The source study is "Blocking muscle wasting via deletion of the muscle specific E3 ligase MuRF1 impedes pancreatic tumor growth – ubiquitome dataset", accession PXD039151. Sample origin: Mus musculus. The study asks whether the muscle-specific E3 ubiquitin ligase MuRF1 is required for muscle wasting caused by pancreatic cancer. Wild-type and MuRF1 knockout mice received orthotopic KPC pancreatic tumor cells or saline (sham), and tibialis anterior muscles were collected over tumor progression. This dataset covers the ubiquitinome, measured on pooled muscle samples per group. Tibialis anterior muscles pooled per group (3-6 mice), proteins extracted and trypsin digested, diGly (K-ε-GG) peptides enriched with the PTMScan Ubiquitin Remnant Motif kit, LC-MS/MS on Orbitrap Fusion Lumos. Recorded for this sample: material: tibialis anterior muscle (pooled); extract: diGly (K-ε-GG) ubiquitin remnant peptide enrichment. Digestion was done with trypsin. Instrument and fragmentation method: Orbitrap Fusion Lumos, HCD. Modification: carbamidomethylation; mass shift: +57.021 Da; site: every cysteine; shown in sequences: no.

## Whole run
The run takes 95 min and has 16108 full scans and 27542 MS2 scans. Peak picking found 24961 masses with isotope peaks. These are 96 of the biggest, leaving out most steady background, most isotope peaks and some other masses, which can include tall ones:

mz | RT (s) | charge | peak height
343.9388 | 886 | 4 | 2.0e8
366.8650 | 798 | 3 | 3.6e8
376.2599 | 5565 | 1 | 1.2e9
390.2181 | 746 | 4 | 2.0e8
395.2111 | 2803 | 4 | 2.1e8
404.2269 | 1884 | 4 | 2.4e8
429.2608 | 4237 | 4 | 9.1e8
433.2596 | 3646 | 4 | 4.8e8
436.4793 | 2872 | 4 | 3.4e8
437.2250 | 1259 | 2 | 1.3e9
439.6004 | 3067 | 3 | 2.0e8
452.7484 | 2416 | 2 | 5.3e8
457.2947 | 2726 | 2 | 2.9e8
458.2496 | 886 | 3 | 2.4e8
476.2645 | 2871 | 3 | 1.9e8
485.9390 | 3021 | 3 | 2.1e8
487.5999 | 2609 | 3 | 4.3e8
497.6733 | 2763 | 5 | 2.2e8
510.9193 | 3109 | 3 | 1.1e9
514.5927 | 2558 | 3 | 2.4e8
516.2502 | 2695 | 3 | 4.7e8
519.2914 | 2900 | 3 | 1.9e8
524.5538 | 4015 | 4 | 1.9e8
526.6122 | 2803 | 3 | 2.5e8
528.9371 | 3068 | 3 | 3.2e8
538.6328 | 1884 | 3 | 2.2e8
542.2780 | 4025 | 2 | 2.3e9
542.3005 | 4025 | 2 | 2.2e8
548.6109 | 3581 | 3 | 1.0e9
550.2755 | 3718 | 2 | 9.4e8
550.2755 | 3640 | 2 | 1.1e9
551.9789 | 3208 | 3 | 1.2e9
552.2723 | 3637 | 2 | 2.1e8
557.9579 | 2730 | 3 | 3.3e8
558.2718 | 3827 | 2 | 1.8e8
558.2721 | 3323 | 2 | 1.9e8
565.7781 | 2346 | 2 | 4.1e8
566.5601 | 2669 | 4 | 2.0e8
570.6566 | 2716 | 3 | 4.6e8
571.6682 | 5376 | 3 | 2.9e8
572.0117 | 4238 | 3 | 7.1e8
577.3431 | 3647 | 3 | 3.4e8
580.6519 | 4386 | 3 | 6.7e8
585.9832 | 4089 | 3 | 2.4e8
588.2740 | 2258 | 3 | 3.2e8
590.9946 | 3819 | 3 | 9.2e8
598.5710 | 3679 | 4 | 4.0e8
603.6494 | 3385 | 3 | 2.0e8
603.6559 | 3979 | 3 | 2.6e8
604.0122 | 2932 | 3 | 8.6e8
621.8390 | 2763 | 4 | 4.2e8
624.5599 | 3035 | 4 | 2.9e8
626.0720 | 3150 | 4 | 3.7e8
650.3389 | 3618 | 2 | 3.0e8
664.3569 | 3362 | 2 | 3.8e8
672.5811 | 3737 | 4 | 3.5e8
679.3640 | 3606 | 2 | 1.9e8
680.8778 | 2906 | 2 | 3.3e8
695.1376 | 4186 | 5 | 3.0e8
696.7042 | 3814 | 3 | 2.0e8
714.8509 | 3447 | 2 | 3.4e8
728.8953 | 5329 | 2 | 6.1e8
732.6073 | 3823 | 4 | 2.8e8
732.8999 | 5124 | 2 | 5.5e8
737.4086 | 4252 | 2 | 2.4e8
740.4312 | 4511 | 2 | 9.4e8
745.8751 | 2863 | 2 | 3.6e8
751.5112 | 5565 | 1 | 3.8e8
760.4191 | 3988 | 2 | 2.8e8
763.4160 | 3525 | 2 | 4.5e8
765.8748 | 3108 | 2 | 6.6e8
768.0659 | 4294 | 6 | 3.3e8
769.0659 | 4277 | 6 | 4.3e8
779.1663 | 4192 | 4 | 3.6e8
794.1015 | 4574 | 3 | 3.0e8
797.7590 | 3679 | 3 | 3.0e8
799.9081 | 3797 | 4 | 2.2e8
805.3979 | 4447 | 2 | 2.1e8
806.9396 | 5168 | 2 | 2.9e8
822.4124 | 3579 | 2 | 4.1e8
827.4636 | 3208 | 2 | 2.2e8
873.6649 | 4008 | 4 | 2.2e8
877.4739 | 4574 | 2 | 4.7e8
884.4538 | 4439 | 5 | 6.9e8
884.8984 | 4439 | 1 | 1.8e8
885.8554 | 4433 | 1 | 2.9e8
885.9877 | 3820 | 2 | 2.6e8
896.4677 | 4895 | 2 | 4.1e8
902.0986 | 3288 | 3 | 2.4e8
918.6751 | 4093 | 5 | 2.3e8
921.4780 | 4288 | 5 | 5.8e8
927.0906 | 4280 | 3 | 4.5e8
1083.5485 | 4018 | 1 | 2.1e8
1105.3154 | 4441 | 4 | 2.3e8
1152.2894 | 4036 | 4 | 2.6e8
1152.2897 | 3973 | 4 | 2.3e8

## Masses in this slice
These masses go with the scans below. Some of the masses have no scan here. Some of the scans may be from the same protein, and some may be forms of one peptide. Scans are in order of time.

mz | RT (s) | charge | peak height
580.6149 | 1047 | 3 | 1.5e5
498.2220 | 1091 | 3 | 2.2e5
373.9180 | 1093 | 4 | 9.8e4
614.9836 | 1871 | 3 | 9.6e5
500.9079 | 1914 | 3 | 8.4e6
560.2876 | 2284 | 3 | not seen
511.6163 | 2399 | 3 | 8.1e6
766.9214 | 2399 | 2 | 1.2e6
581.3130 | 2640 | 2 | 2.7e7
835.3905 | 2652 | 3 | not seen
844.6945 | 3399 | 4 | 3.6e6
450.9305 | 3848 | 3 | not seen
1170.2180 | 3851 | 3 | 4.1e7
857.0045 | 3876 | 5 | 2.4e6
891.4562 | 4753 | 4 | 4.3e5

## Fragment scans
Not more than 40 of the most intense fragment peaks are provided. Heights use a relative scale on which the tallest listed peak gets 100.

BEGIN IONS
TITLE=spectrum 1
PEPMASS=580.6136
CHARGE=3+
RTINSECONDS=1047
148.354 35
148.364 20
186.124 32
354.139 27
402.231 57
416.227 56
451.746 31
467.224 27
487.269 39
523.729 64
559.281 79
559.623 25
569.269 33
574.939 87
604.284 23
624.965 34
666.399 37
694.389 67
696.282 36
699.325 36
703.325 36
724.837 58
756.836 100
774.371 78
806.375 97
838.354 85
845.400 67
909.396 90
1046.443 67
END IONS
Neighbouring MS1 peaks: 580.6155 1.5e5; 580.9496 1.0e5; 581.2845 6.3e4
Rank 1: KVDTHIHAAACM[Oxidation]NQK
Estimated probability: 99%
Protein: AMP deaminase 1 (Ampd1, Q3V1D3) (or a close relative)
Annotation: 756.836 is y13++; 806.375 is y14++; 909.396 is y8; 574.939 is p-NH3+++; 838.354 is y7; 559.281 is p-CH4SO+++; 774.371 is y14-CH4SO++; 694.389 is b6; 1046.443 is y9; 523.729 is y9++; 724.837 is y13-CH4SO++; 416.227 is b7++; 487.269 is b9++; 666.399 is a6; 696.282 is y5; 703.325 is y6-CH4SO; 699.325 is y12++; 451.746 is b8++; 467.224 is internal DTHI; 354.139 is internal DTH

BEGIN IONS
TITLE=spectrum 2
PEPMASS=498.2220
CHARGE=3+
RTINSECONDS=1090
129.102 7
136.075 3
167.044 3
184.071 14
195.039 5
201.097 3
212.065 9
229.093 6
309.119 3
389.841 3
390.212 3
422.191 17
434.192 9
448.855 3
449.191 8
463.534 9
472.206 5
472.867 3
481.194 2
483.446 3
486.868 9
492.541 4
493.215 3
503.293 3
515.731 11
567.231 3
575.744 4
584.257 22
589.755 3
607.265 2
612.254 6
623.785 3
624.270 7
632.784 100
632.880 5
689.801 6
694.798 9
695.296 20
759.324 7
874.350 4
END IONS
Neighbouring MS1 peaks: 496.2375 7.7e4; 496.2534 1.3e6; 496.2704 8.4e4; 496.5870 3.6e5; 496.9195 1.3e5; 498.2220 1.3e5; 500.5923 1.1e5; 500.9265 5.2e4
Rank 1: NNPHRDFYNCR
Estimated probability: 99%
Protein: AMP deaminase 1 (Ampd1, Q3V1D3)
Annotation: 632.784 is y9++; 584.257 is y8++; 422.191 is y9+++; 515.731 is y7++; 212.065 is b2-NH3; 449.191 is y3; 624.270 is y9-NH3++; 759.324 is y5; 689.801 is y10++; 612.254 is y4; 229.093 is b2; 575.744 is y8-NH3++; 874.350 is y6; 492.541 is p-NH3+++; 623.785 is y9-H2O++; 201.097 is a2; 136.075 is immonium Y; 309.119 is b3-NH3; 389.841 is y8+++

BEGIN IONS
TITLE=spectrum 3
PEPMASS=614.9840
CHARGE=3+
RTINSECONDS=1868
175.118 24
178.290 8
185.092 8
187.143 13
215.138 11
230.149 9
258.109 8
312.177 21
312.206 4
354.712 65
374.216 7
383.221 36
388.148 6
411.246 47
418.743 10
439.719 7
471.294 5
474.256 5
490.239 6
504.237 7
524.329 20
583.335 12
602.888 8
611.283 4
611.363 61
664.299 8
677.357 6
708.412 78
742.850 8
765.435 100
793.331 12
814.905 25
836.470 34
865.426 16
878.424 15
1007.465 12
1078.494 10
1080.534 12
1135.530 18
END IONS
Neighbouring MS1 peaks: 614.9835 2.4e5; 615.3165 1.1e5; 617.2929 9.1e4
Rank 1: ITKQEYDEAGPSIVHR
Estimated probability: 99%
Protein: Actin, alpha skeletal muscle (Acta1, P68134)
Annotation: 765.435 is y7; 708.412 is y6; 354.712 is y6++; 611.363 is y5; 411.246 is y3; 383.221 is y7++; 836.470 is y8; 814.905 is y14++; 175.118 is y1; 312.177 is y2; 524.329 is y4; 1135.530 is b10; 865.426 is y15++; 878.424 is b7; 187.143 is a2; 1007.465 is b8; 1080.534 is y10; 215.138 is b2; 1078.494 is b9; 418.743 is y8++; 230.149 is internal TK; 185.092 is internal PS; 258.109 is internal QE; 439.719 is b7++; 374.216 is y7-H2O++; 504.237 is b8++; 474.256 is y9-H2O++; 471.294 is b4

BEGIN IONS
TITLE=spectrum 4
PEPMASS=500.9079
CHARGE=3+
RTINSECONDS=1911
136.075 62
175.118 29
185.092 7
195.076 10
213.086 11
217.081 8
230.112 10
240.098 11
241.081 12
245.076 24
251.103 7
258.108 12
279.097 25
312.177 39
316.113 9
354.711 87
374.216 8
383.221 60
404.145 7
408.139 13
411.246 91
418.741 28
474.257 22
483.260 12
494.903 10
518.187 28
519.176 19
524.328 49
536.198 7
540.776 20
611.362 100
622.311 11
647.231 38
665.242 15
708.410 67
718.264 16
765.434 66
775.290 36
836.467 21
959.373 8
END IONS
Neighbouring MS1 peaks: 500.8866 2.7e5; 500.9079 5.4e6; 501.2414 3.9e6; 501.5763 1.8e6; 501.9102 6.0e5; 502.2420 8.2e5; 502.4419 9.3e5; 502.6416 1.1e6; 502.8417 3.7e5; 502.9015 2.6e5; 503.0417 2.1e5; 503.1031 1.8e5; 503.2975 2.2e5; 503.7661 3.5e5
Against scan 3, the neutral mass is about 342.23 Da lighter. The peaks in common include scan 3's y4, y5, y6, y6++, y7, y7++, y8 and y8++. Moved by the same mass: scan 3's b7 to 536.198 (b4 here), b8 to 665.242 (b5 here).
Rank 1: QEYDEAGPSIVHR
Estimated probability: 99%
Protein: Actin, alpha skeletal muscle (Acta1, P68134) (or a close relative)
Annotation: 611.362 is y5; 411.246 is y3; 354.711 is y6++; 708.410 is y6; 765.434 is y7; 136.075 is immonium Y; 383.221 is y7++; 524.328 is y4; 312.177 is y2; 647.231 is b5-H2O; 775.290 is b7-H2O; 175.118 is y1; 518.187 is b4-H2O; 418.741 is y8++; 279.097 is internal YD; 245.076 is internal DE; 474.257 is y9-H2O++; 836.467 is y8; 540.776 is y10++; 519.176 is b4-NH3; 718.264 is b6-H2O; 665.242 is b5; 408.139 is internal EYD; 258.108 is b2; 483.260 is y9++; 241.081 is b2-NH3; 622.311 is y11++; 240.098 is b2-H2O; 230.112 is a2; 494.903 is p-H2O+++; 316.113 is internal DEA; 374.216 is y7-H2O++; 217.081 is internal DE-CO; 959.373 is b9-H2O; 536.198 is b4; 404.145 is b3-NH3; 185.092 is internal PS; 251.103 is internal YD-CO

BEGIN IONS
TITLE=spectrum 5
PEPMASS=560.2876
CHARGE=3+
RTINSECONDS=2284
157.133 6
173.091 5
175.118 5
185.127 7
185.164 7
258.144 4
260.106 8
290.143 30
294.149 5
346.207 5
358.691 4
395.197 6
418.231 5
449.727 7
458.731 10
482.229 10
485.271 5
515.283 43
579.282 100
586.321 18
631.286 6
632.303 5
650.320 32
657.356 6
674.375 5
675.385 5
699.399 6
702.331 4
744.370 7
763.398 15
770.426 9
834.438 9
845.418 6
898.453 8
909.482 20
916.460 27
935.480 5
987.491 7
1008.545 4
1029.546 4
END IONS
Rank 1: MQK[GG]EITALAPSTM[Oxidation]K
Estimated probability: 99%
Protein: Actin, alpha skeletal muscle (Acta1, P68134) (or a close relative)
Annotation: 579.282 is y5; 515.283 is y5-CH4SO; 650.320 is y6; 290.143 is y5++; 916.460 is b7; 586.321 is y6-CH4SO; 763.398 is y7; 458.731 is b7++; 482.229 is y4; 834.438 is y8; 898.453 is b7-H2O; 260.106 is b2; 744.370 is b5; 185.127 is internal AL; 449.727 is b7-H2O++; 395.197 is y3; 699.399 is y7-CH4SO; 845.418 is b6; 631.286 is b4; 157.133 is internal AL-CO; 632.303 is y6-H2O; 485.271 is internal K[GG]EI; 173.091 is internal TA; 935.480 is y9; 418.231 is y4-CH4SO; 294.149 is y2; 1029.546 is b8; 258.144 is y5-CH4SO++

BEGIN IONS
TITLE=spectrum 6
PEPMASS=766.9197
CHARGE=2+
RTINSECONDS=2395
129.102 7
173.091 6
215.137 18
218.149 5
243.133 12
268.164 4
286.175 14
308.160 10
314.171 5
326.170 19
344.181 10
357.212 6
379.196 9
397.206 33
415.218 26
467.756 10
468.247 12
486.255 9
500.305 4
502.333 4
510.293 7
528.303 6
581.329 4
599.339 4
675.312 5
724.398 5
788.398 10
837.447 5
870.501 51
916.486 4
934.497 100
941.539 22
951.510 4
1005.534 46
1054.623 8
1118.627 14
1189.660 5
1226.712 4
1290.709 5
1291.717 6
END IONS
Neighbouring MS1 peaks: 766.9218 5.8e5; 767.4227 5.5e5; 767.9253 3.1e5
Rank 1: EITALAPSTM[Oxidation]K[GG]IK
Estimated probability: 99%
Protein: Actin, alpha skeletal muscle (Acta1, P68134) (or a close relative)
Annotation: 934.497 is y7; 870.501 is y7-CH4SO; 1005.534 is y8; 397.206 is b4-H2O; 415.218 is b4; 941.539 is y8-CH4SO; 326.170 is b3-H2O; 215.137 is a2; 286.175 is internal ITA; 1118.627 is y9; 243.133 is b2; 467.756 is y7++; 788.398 is internal PSTM[Oxidation]K[GG]I; 344.181 is b3; 1054.623 is y9-CH4SO; 129.102 is y1-H2O; 510.293 is b5-H2O; 528.303 is b5; 357.212 is internal TALA; 1291.717 is y11 isotope; 173.091 is internal TA; 1290.709 is y11; 837.447 is y6; 1189.660 is y10; 675.312 is internal PSTM[Oxidation]K[GG]; 581.329 is b6-H2O; 1226.712 is y11-CH4SO; 916.486 is y7-H2O; 502.333 is y3; 599.339 is b6; 500.305 is a5; 268.164 is internal ITA-H2O

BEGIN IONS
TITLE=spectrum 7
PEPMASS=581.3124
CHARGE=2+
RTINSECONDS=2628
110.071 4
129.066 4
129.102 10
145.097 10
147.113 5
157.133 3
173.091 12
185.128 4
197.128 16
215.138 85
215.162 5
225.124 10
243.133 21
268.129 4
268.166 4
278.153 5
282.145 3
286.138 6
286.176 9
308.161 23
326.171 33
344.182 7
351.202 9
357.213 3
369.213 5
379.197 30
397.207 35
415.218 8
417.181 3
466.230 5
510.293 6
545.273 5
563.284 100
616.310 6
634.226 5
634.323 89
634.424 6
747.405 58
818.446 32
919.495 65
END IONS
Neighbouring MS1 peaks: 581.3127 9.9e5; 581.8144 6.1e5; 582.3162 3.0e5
Against scan 6, this peptide measures about 371.21 Da lighter. Recurring here: that scan's b2, b3 and b4. Moved by the same mass, divided by the ion's charge: that scan's y6 to 466.230 (y4 here), y7 to 563.284 (y5 here), y7++ to 282.145 (y5++ here), y8 to 634.323 (y6 here), y9 to 747.405 (y7 here).
Rank 1: EITALAPSTMK
Estimated probability: 99%
Protein: Actin, alpha skeletal muscle (Acta1, P68134) (or a close relative)
Annotation: 563.284 is y5; 634.323 is y6; 215.138 is a2; 919.495 is y9; 747.405 is y7; 397.207 is b4-H2O; 326.171 is b3-H2O; 818.446 is y8; 379.197 is y3; 243.133 is b2; 173.091 is internal TA; 145.097 is internal TA-CO; 225.124 is b2-H2O; 129.102 is y1-H2O; 286.176 is internal ITA; 415.218 is b4; 344.182 is b3; 510.293 is b5-H2O; 616.310 is y6-H2O; 286.138 is internal PST; 545.273 is y5-H2O; 466.230 is y4; 369.213 is internal LAPS; 278.153 is y2; 147.113 is y1; 268.129 is internal PST-H2O; 185.128 is internal AL; 268.166 is internal ITA-H2O; 157.133 is internal AL-CO; 417.181 is internal PSTM; 357.213 is internal TALA; 282.145 is y5++

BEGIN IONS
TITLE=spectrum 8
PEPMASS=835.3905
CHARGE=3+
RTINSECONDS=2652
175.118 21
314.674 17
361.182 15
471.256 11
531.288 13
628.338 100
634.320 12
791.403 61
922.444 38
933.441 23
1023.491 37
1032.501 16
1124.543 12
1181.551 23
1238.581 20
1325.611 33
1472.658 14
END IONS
Rank 1: K[GG]DLYANNVM[Oxidation]SGGTTMYPGIADR
Estimated probability: 99%
Protein: Actin, alpha skeletal muscle (Acta1, P68134)
Annotation: 628.338 is y6; 791.403 is y7; 922.444 is y8; 1023.491 is y9; 1325.611 is y13; 1181.551 is y11; 933.441 is b7; 175.118 is y1; 1238.581 is y12; 314.674 is y6++; 1032.501 is b8; 361.182 is y3; 1472.658 is y14; 531.288 is y5; 634.320 is b4; 1124.543 is y10; 471.256 is b3

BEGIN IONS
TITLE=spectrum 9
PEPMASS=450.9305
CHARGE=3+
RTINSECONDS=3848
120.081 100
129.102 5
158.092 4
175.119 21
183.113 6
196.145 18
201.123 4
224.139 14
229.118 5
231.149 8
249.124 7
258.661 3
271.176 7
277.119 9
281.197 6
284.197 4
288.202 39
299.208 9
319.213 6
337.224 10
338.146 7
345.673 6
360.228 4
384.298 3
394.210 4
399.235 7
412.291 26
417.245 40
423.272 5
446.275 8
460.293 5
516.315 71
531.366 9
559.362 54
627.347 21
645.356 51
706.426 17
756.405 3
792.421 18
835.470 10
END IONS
Rank 1: KAVLFFEVEIR
Estimated probability: 99%
Protein: Very-long-chain enoyl-CoA reductase (Tecr, A0A5F8MQC8)
Annotation: 120.081 is immonium F; 516.315 is y4; 559.362 is b5; 645.356 is y5; 417.245 is y3; 288.202 is y2; 412.291 is b4; 175.119 is y1; 627.347 is y5-H2O; 792.421 is y6; 706.426 is b6; 835.470 is b7; 531.366 is a5; 277.119 is internal FE; 299.208 is b3; 249.124 is internal FE-CO; 399.235 is y3-H2O; 271.176 is y2-NH3; 183.113 is b2-NH3; 281.197 is b3-H2O; 229.118 is internal EV; 201.123 is internal EV-CO; 284.197 is internal AVL; 158.092 is y1-NH3; 360.228 is internal VLF; 384.298 is a4; 258.661 is y4++

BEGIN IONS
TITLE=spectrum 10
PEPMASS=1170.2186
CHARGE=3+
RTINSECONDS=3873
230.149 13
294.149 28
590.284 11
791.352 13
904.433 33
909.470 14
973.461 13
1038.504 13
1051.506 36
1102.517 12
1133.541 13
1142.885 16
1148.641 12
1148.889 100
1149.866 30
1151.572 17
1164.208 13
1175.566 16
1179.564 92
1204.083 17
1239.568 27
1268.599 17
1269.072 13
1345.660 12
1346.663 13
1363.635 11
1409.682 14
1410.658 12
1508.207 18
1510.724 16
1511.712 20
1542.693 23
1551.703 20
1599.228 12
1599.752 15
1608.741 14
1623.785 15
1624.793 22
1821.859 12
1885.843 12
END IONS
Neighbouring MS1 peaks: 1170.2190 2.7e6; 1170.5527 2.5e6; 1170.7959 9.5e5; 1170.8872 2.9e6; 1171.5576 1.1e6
Rank 1: FRCPETLFQPSFIGMESAGIHETTYNSIM[Oxidation]K via the M+1 peak
Estimated probability: 85%
Protein: Actin, alpha skeletal muscle (Acta1, P68134) (or a close relative)
Annotation: 1179.564 is b9; 1051.506 is b8; 904.433 is b7; 294.149 is y2; 1239.568 is y10; 1542.693 is b27-NH3++; 1624.793 is b13 isotope; 1151.572 is a9; 1510.724 is b12; 1175.566 is y10-CH4SO; 1623.785 is b13; 909.470 is y8-CH4SO; 1409.682 is y12; 1346.663 is b11-H2O isotope; 1164.208 is p-NH3+++; 791.352 is b6; 230.149 is y2-CH4SO; 973.461 is y8; 1102.517 is y9; 1599.228 is b28-NH3++; 1345.660 is b11-H2O; 1363.635 is b11; 590.284 is b9++

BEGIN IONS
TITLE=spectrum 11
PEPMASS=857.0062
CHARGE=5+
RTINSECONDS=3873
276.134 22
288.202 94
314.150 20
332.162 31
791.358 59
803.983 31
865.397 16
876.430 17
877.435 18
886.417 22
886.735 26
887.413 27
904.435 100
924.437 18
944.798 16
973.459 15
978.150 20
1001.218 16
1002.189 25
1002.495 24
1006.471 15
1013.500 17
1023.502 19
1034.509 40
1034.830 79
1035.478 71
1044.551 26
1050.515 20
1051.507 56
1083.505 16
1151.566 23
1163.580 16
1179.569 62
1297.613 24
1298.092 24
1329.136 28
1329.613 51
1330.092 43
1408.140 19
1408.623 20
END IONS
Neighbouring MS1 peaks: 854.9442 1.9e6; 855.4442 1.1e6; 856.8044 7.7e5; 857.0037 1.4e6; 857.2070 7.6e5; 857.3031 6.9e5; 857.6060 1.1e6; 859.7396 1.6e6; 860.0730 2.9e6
Rank 1: FRCPETLFQPSFIGM[Oxidation]ESAGIHETTYNSIMKCDIDIR via the M+1 peak
Estimated probability: 85%
Protein: Actin, alpha skeletal muscle (Acta1, P68134) (or a close relative)
Annotation: 904.435 is b7; 288.202 is y2; 1179.569 is b9; 791.358 is b6; 1051.507 is b8; 332.162 is internal PSF; 887.413 is b7-NH3; 1151.566 is a9; 886.417 is y23+++; 1050.515 is y8; 314.150 is internal PSF-H2O; 1163.580 is y9; 1083.505 is y18++

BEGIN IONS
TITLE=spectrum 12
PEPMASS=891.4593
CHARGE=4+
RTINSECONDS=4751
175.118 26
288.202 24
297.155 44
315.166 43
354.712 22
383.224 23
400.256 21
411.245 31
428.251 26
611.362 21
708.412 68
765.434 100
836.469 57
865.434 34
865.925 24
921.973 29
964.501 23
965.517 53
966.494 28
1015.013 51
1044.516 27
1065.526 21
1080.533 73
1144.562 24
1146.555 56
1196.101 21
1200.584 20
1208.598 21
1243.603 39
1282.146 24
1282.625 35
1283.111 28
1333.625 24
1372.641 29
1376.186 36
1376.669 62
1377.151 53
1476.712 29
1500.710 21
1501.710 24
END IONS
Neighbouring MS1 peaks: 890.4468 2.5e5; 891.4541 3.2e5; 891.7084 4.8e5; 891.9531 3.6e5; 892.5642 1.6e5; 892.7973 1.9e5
Relative to scan 3, this peptide measures about 1719.88 Da heavier. Shared peaks include that scan's y5, y6, y6++, y7, y7++, y8, y10 and y15++.
Rank 1: IGGSILASLSTFQQMWITKQEYDEAGPSIVHR
Estimated probability: 99%
Protein: Actin, alpha skeletal muscle (Acta1, P68134)
Annotation: 765.434 is y7; 1080.533 is y10; 708.412 is y6; 836.469 is y8; 965.517 is y9; 1015.013 is y17++; 297.155 is b4-H2O; 315.166 is b4; 1243.603 is y11; 1376.186 is y23++; 865.434 is y15++; 411.245 is y3; 1476.712 is b27++; 1372.641 is y12; 921.973 is y16++; 175.118 is y1; 428.251 is b5; 1282.146 is y21++; 1144.562 is y19++; 1501.710 is y13 isotope; 383.224 is y7++; 354.712 is y6++; 611.362 is y5; 1500.710 is y13; 1208.598 is y20++; 400.256 is a5

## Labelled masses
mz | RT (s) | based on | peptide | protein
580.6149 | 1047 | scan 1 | KVDTHIHAAACM[Oxidation]NQK | Ampd1 (or a close relative)
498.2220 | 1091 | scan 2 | NNPHRDFYNCR | Ampd1
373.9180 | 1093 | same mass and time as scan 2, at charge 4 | NNPHRDFYNCR | Ampd1
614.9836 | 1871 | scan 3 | ITKQEYDEAGPSIVHR | Acta1
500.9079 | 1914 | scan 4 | QEYDEAGPSIVHR | Acta1 (or a close relative)
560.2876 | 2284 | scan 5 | MQK[GG]EITALAPSTM[Oxidation]K | Acta1 (or a close relative)
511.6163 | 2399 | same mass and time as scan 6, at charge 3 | EITALAPSTM[Oxidation]K[GG]IK | Acta1 (or a close relative)
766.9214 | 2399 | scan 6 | EITALAPSTM[Oxidation]K[GG]IK | Acta1 (or a close relative)
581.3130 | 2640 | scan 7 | EITALAPSTMK | Acta1 (or a close relative)
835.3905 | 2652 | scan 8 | K[GG]DLYANNVM[Oxidation]SGGTTMYPGIADR | Acta1
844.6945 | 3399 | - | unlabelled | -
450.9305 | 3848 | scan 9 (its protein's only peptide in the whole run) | KAVLFFEVEIR | Tecr (rests on one peptide)
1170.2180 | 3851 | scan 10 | FRCPETLFQPSFIGMESAGIHETTYNSIM[Oxidation]K via the M+1 peak | Acta1 (or a close relative)
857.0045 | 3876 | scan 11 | FRCPETLFQPSFIGM[Oxidation]ESAGIHETTYNSIMKCDIDIR via the M+1 peak | Acta1 (or a close relative)
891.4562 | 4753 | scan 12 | IGGSILASLSTFQQMWITKQEYDEAGPSIVHR | Acta1

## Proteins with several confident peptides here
- Scans 1 and 2: 2 peptides of AMP deaminase 1 (Ampd1, Q3V1D3). These scans cover residues 286-311 of its 745 residues. 1 of the peptides could also come from a close relative.
- Scans 3, 4, 5, 6, 7, 8, 10, 11 and 12: 9 peptides of Actin, alpha skeletal muscle (Acta1, P68134). These scans cover residues 257-330 and 343-374 of its 377 residues. 6 of the peptides could also come from a close relative.